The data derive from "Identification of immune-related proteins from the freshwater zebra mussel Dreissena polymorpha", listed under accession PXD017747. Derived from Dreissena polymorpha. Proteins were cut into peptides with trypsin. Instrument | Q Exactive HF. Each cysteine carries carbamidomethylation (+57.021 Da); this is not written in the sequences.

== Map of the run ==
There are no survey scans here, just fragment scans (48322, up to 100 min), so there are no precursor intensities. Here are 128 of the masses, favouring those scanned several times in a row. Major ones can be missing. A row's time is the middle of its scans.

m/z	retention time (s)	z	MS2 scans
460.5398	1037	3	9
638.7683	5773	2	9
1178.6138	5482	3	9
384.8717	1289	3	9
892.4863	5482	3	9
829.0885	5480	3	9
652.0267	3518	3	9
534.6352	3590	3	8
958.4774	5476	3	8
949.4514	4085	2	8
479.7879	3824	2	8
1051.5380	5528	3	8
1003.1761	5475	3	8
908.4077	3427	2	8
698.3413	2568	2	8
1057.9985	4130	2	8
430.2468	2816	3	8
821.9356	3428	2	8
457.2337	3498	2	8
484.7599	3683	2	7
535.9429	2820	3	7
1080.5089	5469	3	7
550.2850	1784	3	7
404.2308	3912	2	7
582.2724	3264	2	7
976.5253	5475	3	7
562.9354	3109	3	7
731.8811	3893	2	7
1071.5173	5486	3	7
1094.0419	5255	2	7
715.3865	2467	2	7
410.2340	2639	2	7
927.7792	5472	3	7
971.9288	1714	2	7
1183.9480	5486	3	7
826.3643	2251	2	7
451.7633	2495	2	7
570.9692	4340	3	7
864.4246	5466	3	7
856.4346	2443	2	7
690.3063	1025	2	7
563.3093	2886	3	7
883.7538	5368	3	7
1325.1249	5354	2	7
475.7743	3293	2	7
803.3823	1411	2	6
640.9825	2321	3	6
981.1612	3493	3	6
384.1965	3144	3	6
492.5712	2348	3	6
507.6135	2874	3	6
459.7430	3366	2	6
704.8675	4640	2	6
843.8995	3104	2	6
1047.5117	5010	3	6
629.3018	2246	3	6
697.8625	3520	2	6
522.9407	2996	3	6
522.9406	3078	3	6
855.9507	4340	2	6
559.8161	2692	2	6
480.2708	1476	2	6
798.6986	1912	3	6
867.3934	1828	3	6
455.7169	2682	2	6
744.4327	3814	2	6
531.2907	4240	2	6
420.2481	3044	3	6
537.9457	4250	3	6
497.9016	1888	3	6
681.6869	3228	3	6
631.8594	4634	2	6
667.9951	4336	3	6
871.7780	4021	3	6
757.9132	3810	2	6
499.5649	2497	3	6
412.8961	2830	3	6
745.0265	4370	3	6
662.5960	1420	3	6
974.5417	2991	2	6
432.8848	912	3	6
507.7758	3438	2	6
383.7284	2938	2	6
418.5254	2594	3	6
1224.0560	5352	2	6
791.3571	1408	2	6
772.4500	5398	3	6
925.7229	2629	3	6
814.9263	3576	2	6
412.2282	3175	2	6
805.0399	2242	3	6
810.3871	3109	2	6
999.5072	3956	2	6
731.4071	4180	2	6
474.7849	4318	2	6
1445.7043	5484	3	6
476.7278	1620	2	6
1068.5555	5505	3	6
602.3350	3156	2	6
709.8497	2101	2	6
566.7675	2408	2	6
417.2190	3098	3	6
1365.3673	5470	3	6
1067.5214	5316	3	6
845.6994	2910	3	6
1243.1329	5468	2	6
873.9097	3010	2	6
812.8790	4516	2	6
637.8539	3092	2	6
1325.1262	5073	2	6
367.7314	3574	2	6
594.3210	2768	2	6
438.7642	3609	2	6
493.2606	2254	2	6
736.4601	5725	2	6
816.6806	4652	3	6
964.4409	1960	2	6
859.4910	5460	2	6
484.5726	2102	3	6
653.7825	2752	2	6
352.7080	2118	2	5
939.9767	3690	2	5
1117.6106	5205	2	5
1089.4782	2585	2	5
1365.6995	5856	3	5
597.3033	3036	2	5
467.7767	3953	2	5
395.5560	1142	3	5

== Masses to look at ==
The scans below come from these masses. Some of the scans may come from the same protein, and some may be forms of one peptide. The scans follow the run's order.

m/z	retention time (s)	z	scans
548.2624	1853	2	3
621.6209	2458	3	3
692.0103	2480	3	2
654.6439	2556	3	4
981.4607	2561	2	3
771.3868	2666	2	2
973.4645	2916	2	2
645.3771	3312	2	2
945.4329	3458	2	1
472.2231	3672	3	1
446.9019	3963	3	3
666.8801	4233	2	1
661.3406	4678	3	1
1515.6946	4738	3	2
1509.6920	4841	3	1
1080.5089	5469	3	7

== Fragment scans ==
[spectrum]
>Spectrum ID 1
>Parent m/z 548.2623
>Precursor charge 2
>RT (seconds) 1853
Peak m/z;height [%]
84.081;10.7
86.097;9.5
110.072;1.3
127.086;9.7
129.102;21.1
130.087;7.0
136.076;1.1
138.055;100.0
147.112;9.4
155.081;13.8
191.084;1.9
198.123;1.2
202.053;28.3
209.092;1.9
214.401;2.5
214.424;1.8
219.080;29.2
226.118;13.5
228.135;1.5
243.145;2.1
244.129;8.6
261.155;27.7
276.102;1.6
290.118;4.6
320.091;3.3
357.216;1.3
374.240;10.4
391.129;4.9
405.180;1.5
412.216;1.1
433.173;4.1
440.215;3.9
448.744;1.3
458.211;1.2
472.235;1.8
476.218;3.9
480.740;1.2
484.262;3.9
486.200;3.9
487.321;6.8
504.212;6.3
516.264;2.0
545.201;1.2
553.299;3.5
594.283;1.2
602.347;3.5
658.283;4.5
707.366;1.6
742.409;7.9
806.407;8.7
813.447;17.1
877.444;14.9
Fragment assignments: y1 +K at 147.112; y2 +N at 261.155; y3 +I at 374.240; y4 +L at 487.321; y5 +D at 602.347; y7 +GM[Oxidation] at 806.407; y8 +A at 877.444; b2 +AM[Oxidation] at 219.080; b3 +A at 290.118; y1-H2O at 129.102; y1-NH3 at 130.087; y2-H2O at 243.145; y2-NH3 at 244.129; y3-NH3 at 357.216; y7-CH4SO at 742.409; y8-CH4SO at 813.447; b2-CH4SO at 155.081; b3-CH4SO at 226.118; b6-CH4SO at 545.201; b7-CH4SO at 658.283; a2 at 191.084; p-CH4SO²⁺ at 516.264; internal M[Oxidation]AG at 276.102; internal GM[Oxidation]D at 320.091; internal AGM[Oxidation]D at 391.129; internal GM[Oxidation]DL at 433.173; K-NH3 immonium at 84.081; L/I immonium at 86.097
Candidates, best first:
* AM[Oxidation]AGM[Oxidation]DLINK 99%

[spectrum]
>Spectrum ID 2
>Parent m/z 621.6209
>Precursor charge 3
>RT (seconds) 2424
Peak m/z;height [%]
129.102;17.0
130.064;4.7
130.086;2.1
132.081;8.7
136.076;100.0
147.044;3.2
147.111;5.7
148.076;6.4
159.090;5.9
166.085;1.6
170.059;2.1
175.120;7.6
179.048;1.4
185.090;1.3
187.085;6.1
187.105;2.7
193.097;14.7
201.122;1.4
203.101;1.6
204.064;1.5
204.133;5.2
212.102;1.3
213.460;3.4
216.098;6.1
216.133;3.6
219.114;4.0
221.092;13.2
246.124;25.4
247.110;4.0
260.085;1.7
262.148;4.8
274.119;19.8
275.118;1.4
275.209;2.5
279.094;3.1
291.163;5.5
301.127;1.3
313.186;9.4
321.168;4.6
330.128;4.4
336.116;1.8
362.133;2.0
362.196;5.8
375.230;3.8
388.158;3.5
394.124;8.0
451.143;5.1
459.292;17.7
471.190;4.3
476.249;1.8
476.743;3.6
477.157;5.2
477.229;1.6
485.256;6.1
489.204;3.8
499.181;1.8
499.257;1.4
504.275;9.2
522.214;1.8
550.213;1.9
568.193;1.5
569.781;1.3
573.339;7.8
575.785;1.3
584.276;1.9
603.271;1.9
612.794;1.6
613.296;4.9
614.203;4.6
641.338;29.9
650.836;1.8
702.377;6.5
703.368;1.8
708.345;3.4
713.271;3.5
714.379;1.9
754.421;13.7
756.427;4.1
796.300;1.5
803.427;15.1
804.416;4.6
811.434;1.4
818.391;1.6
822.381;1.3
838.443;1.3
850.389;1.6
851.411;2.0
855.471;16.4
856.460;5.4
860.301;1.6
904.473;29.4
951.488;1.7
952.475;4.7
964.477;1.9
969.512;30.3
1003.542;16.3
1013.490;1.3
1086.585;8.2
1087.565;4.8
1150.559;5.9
Fragment assignments: y1 +K at 147.111; y2 +K at 275.209; y4 +PS at 459.292; y5 +N at 573.339; y6 +E at 702.377; y7 +T at 803.427; y8 +T at 904.473; y9 +V at 1003.542; y10 +M[Oxidation] at 1150.559; y10²⁺ at 575.785; y15²⁺ at 850.389; b2 +YG at 221.092; b4 +YD at 499.181; b5 +D at 614.203; b6 +V at 713.271; b7 +M[Oxidation] at 860.301; y1-H2O at 129.102; y1-NH3 at 130.086; y15-CH4SO²⁺ at 818.391; a2 at 193.097; internal PSK at 313.186; internal DDV at 330.128; internal GYD at 336.116; internal YDD at 394.124; internal GYDD at 451.143; Y immonium at 136.076
Candidates, best first:
* YGYDDVM[Oxidation]VTTENPSKK 99%

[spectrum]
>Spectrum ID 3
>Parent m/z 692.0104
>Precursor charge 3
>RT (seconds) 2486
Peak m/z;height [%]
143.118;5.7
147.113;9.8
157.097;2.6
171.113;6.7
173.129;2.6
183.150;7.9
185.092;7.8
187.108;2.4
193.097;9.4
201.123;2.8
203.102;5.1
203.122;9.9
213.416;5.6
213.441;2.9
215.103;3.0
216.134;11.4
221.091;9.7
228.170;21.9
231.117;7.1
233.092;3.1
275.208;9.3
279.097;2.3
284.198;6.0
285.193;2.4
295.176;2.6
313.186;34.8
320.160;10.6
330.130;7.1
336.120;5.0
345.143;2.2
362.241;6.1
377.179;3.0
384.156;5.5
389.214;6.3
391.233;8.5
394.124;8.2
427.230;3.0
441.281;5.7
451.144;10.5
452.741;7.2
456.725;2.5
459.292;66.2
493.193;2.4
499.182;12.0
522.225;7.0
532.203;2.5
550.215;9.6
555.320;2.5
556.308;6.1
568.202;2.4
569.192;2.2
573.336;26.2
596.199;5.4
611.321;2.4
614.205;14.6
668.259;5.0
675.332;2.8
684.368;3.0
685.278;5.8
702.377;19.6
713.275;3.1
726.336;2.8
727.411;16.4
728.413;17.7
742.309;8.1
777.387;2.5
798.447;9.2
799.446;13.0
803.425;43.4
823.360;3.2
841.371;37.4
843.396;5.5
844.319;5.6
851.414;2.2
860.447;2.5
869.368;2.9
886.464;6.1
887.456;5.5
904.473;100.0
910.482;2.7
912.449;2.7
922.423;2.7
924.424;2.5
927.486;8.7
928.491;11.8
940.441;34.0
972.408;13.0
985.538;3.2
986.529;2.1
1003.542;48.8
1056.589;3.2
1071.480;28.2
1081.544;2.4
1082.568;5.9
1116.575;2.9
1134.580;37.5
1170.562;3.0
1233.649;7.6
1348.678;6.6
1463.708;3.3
Compared with scan 2, the neutral mass is about 211.17 Da heavier. The peaks in common include scan 2's y1, y2, y4, y5, y6, y7, y8 and y9. Moved by the same mass: scan 2's b7 to 1071.480 (b9 here).
Fragment assignments: y1 +K at 147.113; y2 +K at 275.208; y3 +S at 362.241; y4 +P at 459.292; y5 +N at 573.336; y6 +E at 702.377; y7 +T at 803.425; y8 +T at 904.473; y8²⁺ at 452.741; y9 +V at 1003.542; y10 +M at 1134.580; y11 +V at 1233.649; y12 +D at 1348.678; y13 +D at 1463.708; b2 +VK at 228.170; b3 +Y at 391.233; b5 +GY at 611.321; b7 +DD at 841.371; b8 +V at 940.441; b9 +M at 1071.480; y4-H2O at 441.281; y5-H2O at 555.320; y5-NH3 at 556.308; y6-H2O at 684.368; y8-H2O at 886.464; y9-H2O at 985.538; y10-H2O at 1116.575; b7-H2O at 823.360; b8-H2O at 922.423; a8 at 912.449; internal PS-CO at 157.097; internal VT-CO at 173.129; internal PS at 185.092; internal DV-CO at 187.108; internal YG-CO at 193.097; internal VT at 201.123; internal TT at 203.102; internal VM-CO at 203.122; internal DV at 215.103; internal SK at 216.134; internal YG at 221.091; internal VM at 231.117; internal YD at 279.097; internal PSK-H2O at 295.176; internal PSK at 313.186; internal DDV at 330.130; internal GYD at 336.120; internal TEN at 345.143; internal YGY at 384.156; internal YDD at 394.124; internal NPSK at 427.230; internal GYDD at 451.144; internal YDDV at 493.193; internal YGYD at 499.182
Candidates, best first:
* VKYGYDDVMVTTENPSKK 99%

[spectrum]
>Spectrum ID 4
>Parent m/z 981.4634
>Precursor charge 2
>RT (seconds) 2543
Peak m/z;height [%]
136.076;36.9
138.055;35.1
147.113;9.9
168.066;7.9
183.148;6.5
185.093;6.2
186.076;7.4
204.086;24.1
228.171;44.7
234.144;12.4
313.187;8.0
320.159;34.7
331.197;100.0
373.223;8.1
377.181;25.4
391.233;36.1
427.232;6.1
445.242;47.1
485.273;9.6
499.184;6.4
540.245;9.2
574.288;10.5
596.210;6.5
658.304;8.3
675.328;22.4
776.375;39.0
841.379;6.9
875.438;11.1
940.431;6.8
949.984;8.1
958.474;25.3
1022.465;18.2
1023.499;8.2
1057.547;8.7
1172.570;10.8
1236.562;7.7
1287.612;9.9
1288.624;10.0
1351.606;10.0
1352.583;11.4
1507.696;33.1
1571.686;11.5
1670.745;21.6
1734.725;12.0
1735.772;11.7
Against scan 3, the neutral mass is about 112.10 Da lighter. The peaks in common include that scan's b2, b3, b7, b8 and y1. Moved by the same mass: scan 3's y10 to 1022.465 (y9 here), y12 to 1236.562 (y11 here), y13 to 1351.606 (y12 here).
Fragment assignments: y1 +K at 147.113; y2 +S at 234.144; y3 +P at 331.197; y4 +N at 445.242; y5 +E at 574.288; y6 +T at 675.328; y7 +T at 776.375; y8 +V at 875.438; y9 +M[Oxidation] at 1022.465; y11 +DV at 1236.562; y12 +D at 1351.606; y14 +GY at 1571.686; y15 +Y at 1734.725; b2 +VK at 228.171; b3 +Y at 391.233; b7 at 841.379; b8 +V at 940.431; b11 +M[Oxidation]VT at 1287.612; y3-H2O at 313.187; y4-H2O at 427.232; y6-NH3 at 658.304; y10-CH4SO at 1057.547; y11-CH4SO at 1172.570; y14-CH4SO at 1507.696; y15-CH4SO at 1670.745; b3-H2O at 373.223; internal PS at 185.093; internal YGYD at 499.184; Y immonium at 136.076; b11 13C at 1288.624
Candidates, best first:
* VKYGYDDVM[Oxidation]VTTENPSK 99%

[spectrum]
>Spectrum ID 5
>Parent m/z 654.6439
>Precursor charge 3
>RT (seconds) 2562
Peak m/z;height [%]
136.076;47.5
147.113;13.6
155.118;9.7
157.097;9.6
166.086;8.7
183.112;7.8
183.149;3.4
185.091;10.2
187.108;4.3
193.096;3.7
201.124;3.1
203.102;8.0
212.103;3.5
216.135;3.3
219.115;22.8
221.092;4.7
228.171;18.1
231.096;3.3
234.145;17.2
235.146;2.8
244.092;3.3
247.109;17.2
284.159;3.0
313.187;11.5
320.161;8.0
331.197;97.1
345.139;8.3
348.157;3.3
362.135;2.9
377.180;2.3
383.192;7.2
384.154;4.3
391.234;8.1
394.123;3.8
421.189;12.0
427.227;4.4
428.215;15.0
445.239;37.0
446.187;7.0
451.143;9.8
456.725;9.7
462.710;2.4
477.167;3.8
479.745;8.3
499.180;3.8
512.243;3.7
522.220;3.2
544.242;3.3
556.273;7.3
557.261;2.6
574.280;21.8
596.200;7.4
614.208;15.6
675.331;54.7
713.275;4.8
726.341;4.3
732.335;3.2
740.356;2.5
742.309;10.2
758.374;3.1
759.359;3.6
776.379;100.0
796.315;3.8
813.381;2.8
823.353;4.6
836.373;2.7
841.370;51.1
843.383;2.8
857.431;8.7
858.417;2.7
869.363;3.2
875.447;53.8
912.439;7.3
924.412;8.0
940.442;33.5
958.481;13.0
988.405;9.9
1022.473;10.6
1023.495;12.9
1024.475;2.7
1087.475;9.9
The same neutral mass as scan 4, in a different charge state and at about the same time. The peaks in common include that scan's y2, y3, y4, y5, y6, y7, y8 and y9.
Fragment assignments: y1 +K at 147.113; y2 +S at 234.145; y3 +P at 331.197; y4 +N at 445.239; y5 +E at 574.280; y6 +T at 675.331; y7 +T at 776.379; y8 +V at 875.447; y9 +M[Oxidation] at 1022.473; b2 +VK at 228.171; b3 +Y at 391.234; b6 +GYD at 726.341; b7 +D at 841.370; b7²⁺ at 421.189; b8 +V at 940.442; b9 +M[Oxidation] at 1087.475; b9²⁺ at 544.242; y2-H2O at 216.135; y3-H2O at 313.187; y3-H2O²⁺ at 157.097; y4-H2O at 427.227; y4-NH3 at 428.215; y5-H2O at 556.273; y5-NH3 at 557.261; y7-H2O at 758.374; y8-H2O at 857.431; y8-NH3 at 858.417; y9-CH4SO at 958.481; b7-H2O at 823.353; a7 at 813.381; a8 at 912.439; internal VT-H2O at 183.112; internal PS at 185.091; internal YG-CO at 193.096; internal VT at 201.124; internal TT at 203.102; internal NP at 212.103; internal VM[Oxidation]-CO at 219.115; internal YG at 221.092; internal TE at 231.096; internal EN at 244.092; internal VM[Oxidation] at 247.109; internal TEN at 345.139; internal M[Oxidation]VT at 348.157; internal DVM[Oxidation] at 362.135; internal YGY at 384.154; internal YDD at 394.123; internal TTEN at 446.187; internal GYDD at 451.143; internal DDVM[Oxidation] at 477.167; internal YGYD at 499.180; Y immonium at 136.076
Candidates, best first:
* VKYGYDDVM[Oxidation]VTTENPSK 99%

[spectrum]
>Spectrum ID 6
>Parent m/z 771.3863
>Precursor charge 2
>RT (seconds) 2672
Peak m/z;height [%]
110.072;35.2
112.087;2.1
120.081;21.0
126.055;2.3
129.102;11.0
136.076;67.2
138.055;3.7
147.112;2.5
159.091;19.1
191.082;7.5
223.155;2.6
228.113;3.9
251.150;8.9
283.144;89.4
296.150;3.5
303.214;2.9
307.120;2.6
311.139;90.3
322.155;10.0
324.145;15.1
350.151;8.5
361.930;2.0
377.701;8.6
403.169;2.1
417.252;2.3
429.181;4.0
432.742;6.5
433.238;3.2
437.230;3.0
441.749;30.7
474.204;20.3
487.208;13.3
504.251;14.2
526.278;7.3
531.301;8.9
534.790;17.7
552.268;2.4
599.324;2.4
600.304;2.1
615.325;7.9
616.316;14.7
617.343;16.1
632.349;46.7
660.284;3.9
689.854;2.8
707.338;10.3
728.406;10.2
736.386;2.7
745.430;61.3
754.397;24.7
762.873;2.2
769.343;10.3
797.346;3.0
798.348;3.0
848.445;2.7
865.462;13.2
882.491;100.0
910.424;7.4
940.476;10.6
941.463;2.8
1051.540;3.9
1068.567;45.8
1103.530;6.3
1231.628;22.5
Fragment assignments: y1 +K at 147.112; y2 +R at 303.214; y3 +N at 417.252; y4 +N at 531.301; y5 +T at 632.349; y6 +L at 745.430; y7 +H at 882.491; y7²⁺ at 441.749; y8 +W at 1068.567; y8²⁺ at 534.790; y9 +Y at 1231.628; y9²⁺ at 616.316; y10²⁺ +F at 689.854; b2 +YF at 311.139; b3 +Y at 474.204; b4 +W at 660.284; b5 +H at 797.346; b6 +L at 910.424; y1-H2O at 129.102; y5-NH3 at 615.325; y6-NH3 at 728.406; y7-NH3 at 865.462; y7-H2O²⁺ at 432.742; y7-NH3²⁺ at 433.238; y8-NH3 at 1051.540; y8-NH3²⁺ at 526.278; a2 at 283.144; a5 at 769.343; p-NH3²⁺ at 762.873; internal HL-CO at 223.155; internal HL at 251.150; internal WH-CO at 296.150; internal YW-CO at 322.155; internal WH at 324.145; internal YW at 350.151; internal WHL at 437.230; internal YWH at 487.208; H immonium at 110.072; R-NH3 immonium at 112.087; F immonium at 120.081; Y immonium at 136.076; W immonium at 159.091; b5 13C at 798.348
Candidates, best first:
* YFYWHLTNNRK 99%

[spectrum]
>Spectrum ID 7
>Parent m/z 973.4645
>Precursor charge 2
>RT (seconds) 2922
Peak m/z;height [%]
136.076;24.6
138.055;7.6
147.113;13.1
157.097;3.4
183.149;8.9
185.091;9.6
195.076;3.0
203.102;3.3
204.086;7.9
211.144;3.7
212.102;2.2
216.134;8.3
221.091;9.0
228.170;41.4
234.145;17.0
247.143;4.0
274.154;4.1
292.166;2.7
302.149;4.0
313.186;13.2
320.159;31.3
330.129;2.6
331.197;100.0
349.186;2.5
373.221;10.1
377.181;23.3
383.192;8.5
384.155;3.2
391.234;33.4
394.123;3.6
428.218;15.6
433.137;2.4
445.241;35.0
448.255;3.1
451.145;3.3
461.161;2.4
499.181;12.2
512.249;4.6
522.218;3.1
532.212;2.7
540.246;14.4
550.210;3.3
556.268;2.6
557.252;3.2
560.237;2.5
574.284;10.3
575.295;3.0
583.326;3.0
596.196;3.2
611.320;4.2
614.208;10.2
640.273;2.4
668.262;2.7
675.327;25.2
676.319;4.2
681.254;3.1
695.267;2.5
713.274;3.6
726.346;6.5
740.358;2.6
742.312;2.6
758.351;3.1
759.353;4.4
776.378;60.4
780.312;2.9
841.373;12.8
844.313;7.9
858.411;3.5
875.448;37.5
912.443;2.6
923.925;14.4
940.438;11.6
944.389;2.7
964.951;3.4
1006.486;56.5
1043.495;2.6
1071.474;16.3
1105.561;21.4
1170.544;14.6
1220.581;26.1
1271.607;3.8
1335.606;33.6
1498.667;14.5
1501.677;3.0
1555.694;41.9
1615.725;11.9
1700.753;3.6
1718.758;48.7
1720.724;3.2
Compared with scan 5, this peptide measures about 16.00 Da lighter. The peaks in common include scan 5's y1, y2, y3, y4, y5, y6, y7 and y8. Shifted by that mass: scan 5's b9 to 1071.474, y9 to 1006.486.
Fragment assignments: y1 +K at 147.113; y2 +S at 234.145; y3 +P at 331.197; y4 +N at 445.241; y5 +E at 574.284; y6 +T at 675.327; y7 +T at 776.378; y8 +V at 875.448; y9 +M at 1006.486; y10 +V at 1105.561; y11 +D at 1220.581; y12 +D at 1335.606; y13 +Y at 1498.667; y14 +G at 1555.694; y15 +Y at 1718.758; y16²⁺ +K at 923.925; b2 +VK at 228.170; b3 +Y at 391.234; b4 +G at 448.255; b5 +Y at 611.320; b6 +D at 726.346; b7 +D at 841.373; b8 +V at 940.438; b9 +M at 1071.474; b10 +V at 1170.544; b11 +T at 1271.607; b13 +TE at 1501.677; b14 +N at 1615.725; y2-H2O at 216.134; y3-H2O at 313.186; y4-NH3 at 428.218; y5-H2O at 556.268; y5-NH3 at 557.252; y7-NH3 at 759.353; y8-NH3 at 858.411; y15-H2O at 1700.753; b2-NH3 at 211.144; b3-H2O at 373.221; a5 at 583.326; a8 at 912.443; p-NH3²⁺ at 964.951; internal PS-CO at 157.097; internal PS at 185.091; internal TT at 203.102; internal NP at 212.102; internal YG at 221.091; internal KY at 292.166; internal DDV at 330.129; internal KYG at 349.186; internal YGY at 384.155; internal YDD at 394.123; internal GYDD at 451.145; internal YGYD at 499.181; internal KYGY at 512.249; Y immonium at 136.076
Candidates, best first:
* VKYGYDDVMVTTENPSK 99%

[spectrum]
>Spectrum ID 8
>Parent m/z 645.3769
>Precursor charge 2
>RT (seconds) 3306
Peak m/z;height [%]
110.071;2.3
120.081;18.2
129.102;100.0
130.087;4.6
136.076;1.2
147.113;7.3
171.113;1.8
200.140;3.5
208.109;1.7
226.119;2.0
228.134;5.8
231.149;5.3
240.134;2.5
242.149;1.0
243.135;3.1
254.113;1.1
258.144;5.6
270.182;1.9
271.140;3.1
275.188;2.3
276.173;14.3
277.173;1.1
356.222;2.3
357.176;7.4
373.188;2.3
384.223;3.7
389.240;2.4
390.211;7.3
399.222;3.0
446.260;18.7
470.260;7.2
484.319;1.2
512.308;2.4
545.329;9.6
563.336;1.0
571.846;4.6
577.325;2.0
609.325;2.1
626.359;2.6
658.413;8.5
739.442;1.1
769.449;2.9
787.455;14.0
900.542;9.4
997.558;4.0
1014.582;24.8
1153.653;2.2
Fragment assignments: y1 +K at 147.113; y3 +LE at 389.240; y4 +G at 446.260; y5 +V at 545.329; y6 +L at 658.413; y7 +E at 787.455; y8 +I at 900.542; y10²⁺ +KN at 571.846; b2 +FK at 276.173; b3 +N at 390.211; y1-H2O at 129.102; y1-NH3 at 130.087; y2-H2O at 258.144; y7-H2O at 769.449; b3-NH3 at 373.188; internal GL at 171.113; internal NI-CO at 200.140; internal NI at 228.134; internal IE at 243.135; internal LVG at 270.182; internal NIE at 357.176; internal ELVG at 399.222; internal NIEL at 470.260; F immonium at 120.081
Candidates, best first:
* FKNIELVGLEK 99%

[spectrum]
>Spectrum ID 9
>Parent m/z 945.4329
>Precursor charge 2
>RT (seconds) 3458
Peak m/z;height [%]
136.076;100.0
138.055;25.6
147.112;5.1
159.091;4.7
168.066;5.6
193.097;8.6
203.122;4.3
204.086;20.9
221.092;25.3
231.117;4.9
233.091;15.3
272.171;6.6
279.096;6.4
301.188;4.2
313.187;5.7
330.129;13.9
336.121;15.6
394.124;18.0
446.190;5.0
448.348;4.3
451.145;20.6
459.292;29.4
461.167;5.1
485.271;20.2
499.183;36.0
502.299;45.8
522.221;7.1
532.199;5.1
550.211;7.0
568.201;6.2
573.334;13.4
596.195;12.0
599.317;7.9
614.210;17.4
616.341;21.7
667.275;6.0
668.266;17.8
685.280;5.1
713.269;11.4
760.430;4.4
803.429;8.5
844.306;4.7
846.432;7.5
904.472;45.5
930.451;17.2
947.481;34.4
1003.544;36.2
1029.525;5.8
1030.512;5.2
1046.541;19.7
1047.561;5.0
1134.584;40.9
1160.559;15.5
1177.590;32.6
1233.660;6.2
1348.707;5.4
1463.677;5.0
Against scan 2, this peptide measures about 27.01 Da heavier. The peaks in common include that scan's b2, b4, b5 and y1. Shifted by that mass: scan 2's y10 to 1177.590.
Fragment assignments: y1 +K at 147.112; y4 +PSK[Carbamyl] at 502.299; y5 +N at 616.341; y7 +TE at 846.432; y8 +T at 947.481; y9 +V at 1046.541; y10 +M at 1177.590; b2 +YG at 221.092; b4 +YD at 499.183; b5 +D at 614.210; y2-NH3 at 301.188; y4-NH3 at 485.271; y5-NH3 at 599.317; y8-NH3 at 930.451; y9-NH3 at 1029.525; y10-NH3 at 1160.559; b5-H2O at 596.195; a2 at 193.097; internal VM-CO at 203.122; internal VM at 231.117; internal YD at 279.096; internal DDV at 330.129; internal GYD at 336.121; internal YDD at 394.124; internal TTEN at 446.190; internal GYDD at 451.145; internal DDVM at 461.167; Y immonium at 136.076
Candidates, best first:
* YGYDDVMVTTENPSK[Carbamyl]K 85%
* anything else 15%

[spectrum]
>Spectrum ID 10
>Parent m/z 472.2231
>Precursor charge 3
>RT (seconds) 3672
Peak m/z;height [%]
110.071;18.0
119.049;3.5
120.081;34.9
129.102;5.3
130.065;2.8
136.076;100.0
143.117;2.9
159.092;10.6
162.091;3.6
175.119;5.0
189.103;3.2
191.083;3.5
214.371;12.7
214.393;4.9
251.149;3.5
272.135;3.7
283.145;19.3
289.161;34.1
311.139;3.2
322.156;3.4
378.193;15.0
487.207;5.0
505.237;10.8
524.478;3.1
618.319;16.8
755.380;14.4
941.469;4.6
Against scan 6, the neutral mass is about 127.11 Da lighter. The peaks in common include scan 6's b2. Shifted by that mass, divided by the ion's charge: scan 6's y5 to 505.237 (y4 here), y6 to 618.319 (y5 here), y7 to 755.380 (y6 here), y7²⁺ to 378.193 (y6²⁺ here).
Fragment assignments: y1 +R at 175.119; y2 +N at 289.161; y4 +TN[Deamidated] at 505.237; y5 +L at 618.319; y6 +H at 755.380; y6²⁺ at 378.193; b2 +YF at 311.139; y2-NH3 at 272.135; a2 at 283.145; internal HL at 251.149; internal YWH at 487.207; H immonium at 110.071; F immonium at 120.081; Y immonium at 136.076; W immonium at 159.092
Candidates, best first:
* YFYWHLTN[Deamidated]NR 98%

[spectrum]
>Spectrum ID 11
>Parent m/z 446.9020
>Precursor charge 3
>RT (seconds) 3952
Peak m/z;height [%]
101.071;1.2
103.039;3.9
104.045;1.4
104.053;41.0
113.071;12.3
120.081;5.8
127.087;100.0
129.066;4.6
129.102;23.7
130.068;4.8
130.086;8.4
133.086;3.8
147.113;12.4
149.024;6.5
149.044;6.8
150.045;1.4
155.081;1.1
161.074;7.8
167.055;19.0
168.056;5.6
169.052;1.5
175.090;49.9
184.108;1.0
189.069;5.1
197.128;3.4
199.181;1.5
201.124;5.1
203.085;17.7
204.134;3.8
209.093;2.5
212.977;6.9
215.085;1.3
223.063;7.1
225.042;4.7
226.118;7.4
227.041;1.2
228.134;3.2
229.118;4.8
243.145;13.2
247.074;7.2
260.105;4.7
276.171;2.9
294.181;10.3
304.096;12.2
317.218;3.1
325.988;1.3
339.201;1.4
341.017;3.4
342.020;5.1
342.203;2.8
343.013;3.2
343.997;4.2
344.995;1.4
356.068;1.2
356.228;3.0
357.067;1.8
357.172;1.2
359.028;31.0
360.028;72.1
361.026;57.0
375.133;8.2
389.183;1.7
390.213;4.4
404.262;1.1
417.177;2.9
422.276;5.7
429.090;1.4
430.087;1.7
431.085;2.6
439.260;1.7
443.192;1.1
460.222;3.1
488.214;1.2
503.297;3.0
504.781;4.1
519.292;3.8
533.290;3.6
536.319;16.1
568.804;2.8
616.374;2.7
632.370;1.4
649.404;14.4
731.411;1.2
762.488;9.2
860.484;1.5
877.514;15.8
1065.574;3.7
Fragment assignments: y1 +K at 147.113; y2 +F at 294.181; y3 +K at 422.276; y4 +N at 536.319; y5 +I at 649.404; y6 +L at 762.488; y7 +D at 877.514; y7²⁺ at 439.260; y8²⁺ +M at 504.781; y9 +G at 1065.574; y9²⁺ at 533.290; y10²⁺ +A at 568.804; b2 +AM at 203.085; y1-H2O at 129.102; y1-NH3 at 130.086; y2-H2O at 276.171; y4-NH3 at 519.292; y5-NH3 at 632.370; y7-NH3 at 860.484; a2 at 175.090; internal MAG at 260.105; internal GMD at 304.096; internal DLI at 342.203; internal INK at 356.228; internal AGMD at 375.133; internal NKF at 390.213; internal GMDL at 417.177; internal INKF at 503.297; M immonium at 104.053; F immonium at 120.081
Candidates, best first:
* AMAGMDLINKFK 99%

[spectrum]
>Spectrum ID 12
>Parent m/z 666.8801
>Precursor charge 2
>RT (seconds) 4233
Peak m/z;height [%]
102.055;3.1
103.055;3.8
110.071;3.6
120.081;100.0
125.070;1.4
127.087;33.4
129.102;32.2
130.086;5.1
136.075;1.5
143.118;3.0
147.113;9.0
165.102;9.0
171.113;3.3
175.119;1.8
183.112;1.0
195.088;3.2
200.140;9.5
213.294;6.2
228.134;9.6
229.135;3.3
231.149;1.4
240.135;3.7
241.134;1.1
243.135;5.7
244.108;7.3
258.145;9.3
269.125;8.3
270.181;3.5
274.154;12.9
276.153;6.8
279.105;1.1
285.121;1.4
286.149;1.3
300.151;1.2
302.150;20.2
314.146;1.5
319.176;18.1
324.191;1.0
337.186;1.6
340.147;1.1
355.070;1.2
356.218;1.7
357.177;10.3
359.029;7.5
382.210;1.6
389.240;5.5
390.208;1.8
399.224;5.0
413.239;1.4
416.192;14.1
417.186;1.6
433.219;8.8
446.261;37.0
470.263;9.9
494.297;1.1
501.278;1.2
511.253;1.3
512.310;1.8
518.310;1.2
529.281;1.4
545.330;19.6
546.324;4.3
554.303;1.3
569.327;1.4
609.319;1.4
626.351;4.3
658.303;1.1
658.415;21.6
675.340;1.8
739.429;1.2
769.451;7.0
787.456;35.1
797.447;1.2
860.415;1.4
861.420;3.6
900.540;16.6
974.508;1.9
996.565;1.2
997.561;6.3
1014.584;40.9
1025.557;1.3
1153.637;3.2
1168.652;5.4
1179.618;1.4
Relative to scan 8, the neutral mass is about 43.01 Da heavier. The peaks in common include scan 8's y1, y3, y4, y5, y6, y7 and y8. Shifted by that mass: that scan's b2 to 319.176, b3 to 433.219.
Fragment assignments: y1 +K at 147.113; y2 +E at 276.153; y3 +L at 389.240; y4 +G at 446.261; y5 +V at 545.330; y6 +L at 658.415; y7 +E at 787.456; y8 +I at 900.540; y9 +N at 1014.584; b2 +FK[Carbamyl] at 319.176; b3 +N at 433.219; b5 +IE at 675.340; y1-H2O at 129.102; y1-NH3 at 130.086; y2-H2O at 258.145; y7-H2O at 769.451; y9-H2O at 996.565; y9-NH3 at 997.561; b2-NH3 at 302.150; b3-NH3 at 416.192; b4-NH3 at 529.281; internal GL-CO at 143.118; internal GL at 171.113; internal NI-CO at 200.140; internal NI at 228.134; internal IE at 243.135; internal LVG at 270.181; internal K[Carbamyl]N at 286.149; internal IEL at 356.218; internal NIE at 357.177; internal ELVG at 399.224; internal NIEL at 470.263; E immonium at 102.055; F immonium at 120.081
Candidates, best first:
* FK[Carbamyl]NIELVGLEK 90%

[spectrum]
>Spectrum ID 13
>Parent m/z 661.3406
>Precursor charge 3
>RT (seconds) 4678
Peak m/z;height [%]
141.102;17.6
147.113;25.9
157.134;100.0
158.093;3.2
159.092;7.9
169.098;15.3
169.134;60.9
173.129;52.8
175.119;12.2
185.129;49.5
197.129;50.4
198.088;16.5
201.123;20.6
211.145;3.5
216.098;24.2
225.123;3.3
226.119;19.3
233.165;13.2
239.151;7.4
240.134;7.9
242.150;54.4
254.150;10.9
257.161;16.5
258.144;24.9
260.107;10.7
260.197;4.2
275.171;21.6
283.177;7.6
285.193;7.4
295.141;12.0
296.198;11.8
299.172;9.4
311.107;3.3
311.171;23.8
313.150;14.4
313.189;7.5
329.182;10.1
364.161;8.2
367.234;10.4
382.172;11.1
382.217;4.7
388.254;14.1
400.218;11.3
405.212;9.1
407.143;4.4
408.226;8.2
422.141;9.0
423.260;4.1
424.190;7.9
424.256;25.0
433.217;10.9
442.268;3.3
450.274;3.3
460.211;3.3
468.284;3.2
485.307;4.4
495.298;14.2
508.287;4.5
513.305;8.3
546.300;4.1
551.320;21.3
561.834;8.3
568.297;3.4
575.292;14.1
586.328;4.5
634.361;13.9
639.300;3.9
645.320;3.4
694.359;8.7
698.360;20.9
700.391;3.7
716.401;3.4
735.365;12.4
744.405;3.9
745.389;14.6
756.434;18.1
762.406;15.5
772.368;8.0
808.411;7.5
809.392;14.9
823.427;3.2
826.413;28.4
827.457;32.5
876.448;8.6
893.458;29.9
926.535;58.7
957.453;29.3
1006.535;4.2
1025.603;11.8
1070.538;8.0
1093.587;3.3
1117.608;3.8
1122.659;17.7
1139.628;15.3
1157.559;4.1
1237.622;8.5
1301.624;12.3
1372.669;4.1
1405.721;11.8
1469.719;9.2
Fragment assignments: y1 +K at 147.113; y2 +Q at 275.171; y3 +L at 388.254; y4 +Y at 551.320; y5 +M[Oxidation] at 698.360; y6 +Q at 826.413; y7 +M at 957.453; y8 +L at 1070.538; y9 +S at 1157.559; y11 +GS at 1301.624; y12 +A at 1372.669; y13 +P at 1469.719; y13²⁺ at 735.365; b2 +AL at 185.129; b3 +G at 242.150; b4 +A at 313.189; b5 +S at 400.218; b6 +L at 513.305; y2-H2O at 257.161; y2-NH3 at 258.144; y5-CH4SO at 634.361; y6-NH3 at 809.392; y7-CH4SO at 893.458; y8-CH4SO at 1006.535; y11-CH4SO at 1237.622; y13-CH4SO at 1405.721; b6-H2O at 495.298; a2 at 157.134; a4 at 285.193; a6 at 485.307; internal GAS-H2O at 198.088; internal GAS at 216.098; internal PAG at 226.119; internal PAGS at 313.150; internal LGAS at 329.182; internal YLQ at 405.212; internal MQM[Oxidation] at 407.143; internal M[Oxidation]YL at 424.190
Candidates, best first:
* ALGASLPAGSSLMQM[Oxidation]YLQK 99%
Further peaks fit a co-eluting peptide: TVPVVAGLYYLK (2+, m/z 661.89): b2 at 201.123; y2 at 260.197; y3 at 423.260; y4 at 586.328; y6 at 756.434; y8 at 926.535; y9 at 1025.603; y10 at 1122.659

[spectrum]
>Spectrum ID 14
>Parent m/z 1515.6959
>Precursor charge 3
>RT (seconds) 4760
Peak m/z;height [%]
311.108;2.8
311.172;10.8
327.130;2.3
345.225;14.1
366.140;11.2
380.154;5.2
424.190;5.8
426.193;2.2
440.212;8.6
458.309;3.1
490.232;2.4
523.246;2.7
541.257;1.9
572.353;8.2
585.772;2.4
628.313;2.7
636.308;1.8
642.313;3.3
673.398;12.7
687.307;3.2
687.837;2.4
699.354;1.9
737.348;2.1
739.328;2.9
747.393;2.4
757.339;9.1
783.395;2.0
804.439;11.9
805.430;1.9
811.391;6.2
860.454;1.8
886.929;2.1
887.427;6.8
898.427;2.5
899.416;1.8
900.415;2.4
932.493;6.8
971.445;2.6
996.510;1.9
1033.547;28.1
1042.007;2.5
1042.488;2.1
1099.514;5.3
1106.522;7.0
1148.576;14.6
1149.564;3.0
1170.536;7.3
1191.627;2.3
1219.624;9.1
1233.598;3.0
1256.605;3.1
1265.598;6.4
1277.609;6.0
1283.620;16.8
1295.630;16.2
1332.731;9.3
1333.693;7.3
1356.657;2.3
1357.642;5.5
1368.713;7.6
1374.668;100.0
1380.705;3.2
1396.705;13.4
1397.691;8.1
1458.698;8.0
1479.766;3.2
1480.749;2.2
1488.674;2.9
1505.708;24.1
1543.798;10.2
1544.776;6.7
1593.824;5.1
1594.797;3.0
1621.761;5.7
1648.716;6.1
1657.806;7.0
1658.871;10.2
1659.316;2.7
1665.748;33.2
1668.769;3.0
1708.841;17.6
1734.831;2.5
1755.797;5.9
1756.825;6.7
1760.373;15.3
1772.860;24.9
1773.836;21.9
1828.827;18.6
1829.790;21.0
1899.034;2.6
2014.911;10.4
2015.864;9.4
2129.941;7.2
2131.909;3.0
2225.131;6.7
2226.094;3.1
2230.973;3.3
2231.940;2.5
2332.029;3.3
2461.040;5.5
Fragment assignments: y3 +IGR at 345.225; y4 +I at 458.309; y5 +N at 572.353; y6 +T at 673.398; y7 +M at 804.439; y8 +Q at 932.493; y9 +T at 1033.547; y10 +D at 1148.576; y11 +E at 1277.609; y12 +P at 1374.668; y12²⁺ at 687.837; y13 +M at 1505.708; y14 +C at 1665.748; y15 +Y at 1828.827; y16 +W at 2014.911; y18 +TD at 2230.973; y19 +T at 2332.029; y20 +E at 2461.040; b2 +M[Oxidation]Y at 311.108; b3 +L at 424.190; b6 +LHH at 811.391; b7 +S at 898.427; b9 +GS at 1042.488; b10 +Q at 1170.536; b10²⁺ at 585.772; b11 +I at 1283.620; b11²⁺ at 642.313; b12 +L at 1396.705; b14 +FN at 1657.806; b15 +D at 1772.860; b15²⁺ at 886.929; b18²⁺ +PNV at 1042.007; b19²⁺ +E at 1106.522; y12-H2O at 1356.657; y12-NH3 at 1357.642; y13-NH3 at 1488.674; y14-NH3 at 1648.716; b6-CH4SO at 747.393; b11-CH4SO at 1219.624; b11-H2O at 1265.598; b13-CH4SO at 1479.766; b14-CH4SO at 1593.824; b15-CH4SO at 1708.841; b15-NH3 at 1755.797; a6 at 783.395; a12 at 1368.713; internal PNV at 311.172; internal NDP at 327.130; internal PNVE at 440.212; internal LFND at 490.232; b15²⁺ 13C at 887.427
Candidates, best first:
* M[Oxidation]YLLHHSGSQILFNDPNVETTDWYCMPEDTQMTNIIGR with an M+2 precursor 98%

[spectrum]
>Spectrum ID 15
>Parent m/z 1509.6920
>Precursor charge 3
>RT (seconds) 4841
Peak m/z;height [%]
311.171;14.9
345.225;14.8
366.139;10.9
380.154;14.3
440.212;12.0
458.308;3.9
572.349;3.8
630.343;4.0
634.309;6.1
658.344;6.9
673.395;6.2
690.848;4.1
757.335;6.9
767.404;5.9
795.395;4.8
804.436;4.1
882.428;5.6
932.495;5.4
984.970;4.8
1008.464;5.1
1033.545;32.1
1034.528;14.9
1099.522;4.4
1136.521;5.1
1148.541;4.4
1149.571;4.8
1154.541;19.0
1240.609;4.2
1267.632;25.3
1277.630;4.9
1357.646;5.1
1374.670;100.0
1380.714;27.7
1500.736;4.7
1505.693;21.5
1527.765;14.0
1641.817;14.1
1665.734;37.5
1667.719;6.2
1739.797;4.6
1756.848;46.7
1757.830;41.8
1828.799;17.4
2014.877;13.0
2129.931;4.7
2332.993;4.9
Fragment assignments: y3 +IGR at 345.225; y4 +I at 458.308; y5 +N at 572.349; y6 +T at 673.395; y7 +M at 804.436; y8 +Q at 932.495; y9 +T at 1033.545; y11 +ED at 1277.630; y12 +P at 1374.670; y13 +M at 1505.693; y14 +C at 1665.734; y15 +Y at 1828.799; y16 +W at 2014.877; y17 +D at 2129.931; b5 at 658.344; b6 +H at 795.395; b7 +S at 882.428; b10 +GSQ at 1154.541; b11 +I at 1267.632; b11²⁺ at 634.309; b12 +L at 1380.714; b12²⁺ at 690.848; b13 +F at 1527.765; b14 +N at 1641.817; b15 +D at 1756.848; y12-NH3 at 1357.646; b9-H2O at 1008.464; b10-H2O at 1136.521; b15-NH3 at 1739.797; a5 at 630.343; a6 at 767.404; internal PNV at 311.171; internal PNVE at 440.212
Candidates, best first:
* MYLLHHSGSQILFNDPNVETTDWYCMPEDTQMTNIIGR 99%

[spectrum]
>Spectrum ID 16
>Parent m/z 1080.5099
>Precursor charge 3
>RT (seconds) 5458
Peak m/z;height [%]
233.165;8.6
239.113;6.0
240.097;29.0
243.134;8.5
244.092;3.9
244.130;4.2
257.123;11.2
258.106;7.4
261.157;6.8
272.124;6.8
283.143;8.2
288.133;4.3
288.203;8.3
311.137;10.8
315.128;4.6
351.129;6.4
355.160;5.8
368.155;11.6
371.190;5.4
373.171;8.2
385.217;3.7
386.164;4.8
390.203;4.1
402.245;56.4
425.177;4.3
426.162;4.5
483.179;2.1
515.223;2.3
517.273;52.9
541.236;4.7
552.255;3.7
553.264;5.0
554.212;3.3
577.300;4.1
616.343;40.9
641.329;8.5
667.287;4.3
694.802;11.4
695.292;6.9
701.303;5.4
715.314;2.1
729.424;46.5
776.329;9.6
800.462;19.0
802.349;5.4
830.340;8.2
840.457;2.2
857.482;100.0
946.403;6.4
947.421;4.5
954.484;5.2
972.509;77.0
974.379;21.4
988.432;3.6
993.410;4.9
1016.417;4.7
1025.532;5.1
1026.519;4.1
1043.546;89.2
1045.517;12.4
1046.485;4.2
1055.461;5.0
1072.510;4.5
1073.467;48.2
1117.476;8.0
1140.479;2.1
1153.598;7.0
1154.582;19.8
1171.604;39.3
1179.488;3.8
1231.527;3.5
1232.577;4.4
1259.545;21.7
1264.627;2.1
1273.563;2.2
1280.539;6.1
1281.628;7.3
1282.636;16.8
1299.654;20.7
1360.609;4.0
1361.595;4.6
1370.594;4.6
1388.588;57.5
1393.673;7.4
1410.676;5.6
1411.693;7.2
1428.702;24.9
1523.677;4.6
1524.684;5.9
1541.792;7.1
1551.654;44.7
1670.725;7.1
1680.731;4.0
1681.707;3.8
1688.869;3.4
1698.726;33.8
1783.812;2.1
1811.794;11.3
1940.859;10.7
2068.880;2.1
Fragment assignments: y2 +LR at 288.203; y3 +N at 402.245; y4 +D at 517.273; y5 +V at 616.343; y6 +L at 729.424; y7 +A at 800.462; y8 +G at 857.482; y9 +D at 972.509; y10 +A at 1043.546; y11 +Q at 1171.604; y12 +Q at 1299.654; y13 +E at 1428.702; y14 +I at 1541.792; y15 +F at 1688.869; b3 +DGV at 272.124; b4 +T at 373.171; b9 at 1073.467; b10 +W at 1259.545; b11 +E at 1388.588; b11²⁺ at 694.802; b12 +Y at 1551.654; b12²⁺ at 776.329; b13 +F at 1698.726; b14 +I at 1811.794; b15 +E at 1940.859; y3-NH3 at 385.217; y8-NH3 at 840.457; y10-H2O at 1025.532; y10-NH3 at 1026.519; y11-H2O at 1153.598; y11-NH3 at 1154.582; y11-H2O²⁺ at 577.300; y12-NH3 at 1282.636; y12-H2O²⁺ at 641.329; b4-H2O at 355.160; b5-H2O at 541.236; b9-H2O at 1055.461; b26-NH3²⁺ at 1524.684; a3 at 244.130; a13 at 1670.725; a14 at 1783.812; internal FI-CO at 233.165; internal EQ-H2O at 240.097; internal IE at 243.134; internal ADG at 244.092; internal QQ at 257.123; internal EQ at 258.106; internal FI at 261.157; internal YF-CO at 283.143; internal TW at 288.133; internal YF at 311.137; internal QAD at 315.128; internal EQQ-H2O at 368.155; internal IEQ at 371.190; internal EQQ at 386.164; internal FIE at 390.203; internal YDHV at 515.223; internal HVWE at 552.255; internal EYFI at 553.264
Candidates, best first:
* DGVTWYDHVWEYFIEQQADGALVDNLR 99%

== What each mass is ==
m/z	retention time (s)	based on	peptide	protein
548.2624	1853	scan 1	AM[Oxidation]AGM[Oxidation]DLINK	Vitellogenin domain-containing protein (A0A9D4BFA6)
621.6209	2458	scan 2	YGYDDVM[Oxidation]VTTENPSKK	Vitellogenin domain-containing protein (A0A9D4BFA6)
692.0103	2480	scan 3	VKYGYDDVMVTTENPSKK	Vitellogenin domain-containing protein (A0A9D4BFA6)
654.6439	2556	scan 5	VKYGYDDVM[Oxidation]VTTENPSK	Vitellogenin domain-containing protein (A0A9D4BFA6)
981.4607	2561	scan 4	VKYGYDDVM[Oxidation]VTTENPSK	Vitellogenin domain-containing protein (A0A9D4BFA6)
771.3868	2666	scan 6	YFYWHLTNNRK	Vitellogenin domain-containing protein (A0A9D4BFA6)
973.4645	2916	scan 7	VKYGYDDVMVTTENPSK	Vitellogenin domain-containing protein (A0A9D4BFA6)
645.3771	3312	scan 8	FKNIELVGLEK	Vitellogenin domain-containing protein (A0A9D4BFA6)
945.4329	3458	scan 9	YGYDDVMVTTENPSK[Carbamyl]K	Vitellogenin domain-containing protein (A0A9D4BFA6)
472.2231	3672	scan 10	YFYWHLTN[Deamidated]NR	Vitellogenin domain-containing protein (A0A9D4BFA6)
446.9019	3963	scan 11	AMAGMDLINKFK	Vitellogenin domain-containing protein (A0A9D4BFA6)
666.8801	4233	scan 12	FK[Carbamyl]NIELVGLEK	Vitellogenin domain-containing protein (A0A9D4BFA6)
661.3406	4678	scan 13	ALGASLPAGSSLMQM[Oxidation]YLQK	Vitellogenin domain-containing protein (A0A9D4BFA6)
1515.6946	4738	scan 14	M[Oxidation]YLLHHSGSQILFNDPNVETTDWYCMPEDTQMTNIIGR with an M+2 precursor	Vitellogenin domain-containing protein (A0A9D4BFA6)
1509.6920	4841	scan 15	MYLLHHSGSQILFNDPNVETTDWYCMPEDTQMTNIIGR	Vitellogenin domain-containing protein (A0A9D4BFA6)
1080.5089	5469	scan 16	DGVTWYDHVWEYFIEQQADGALVDNLR	Vitellogenin domain-containing protein (A0A9D4BFA6)

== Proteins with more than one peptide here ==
- Scans 1, 2, 3, 4, 5, 6, 7, 8, 9, 10, 11, 12, 13, 14, 15 and 16: 11 peptides of Vitellogenin domain-containing protein (DPMN_192633, A0A9D4BFA6). These scans cover residues 834-873, 961-978, 1005-1042, 1078-1104 and 1117-1127 of its 1555 residues.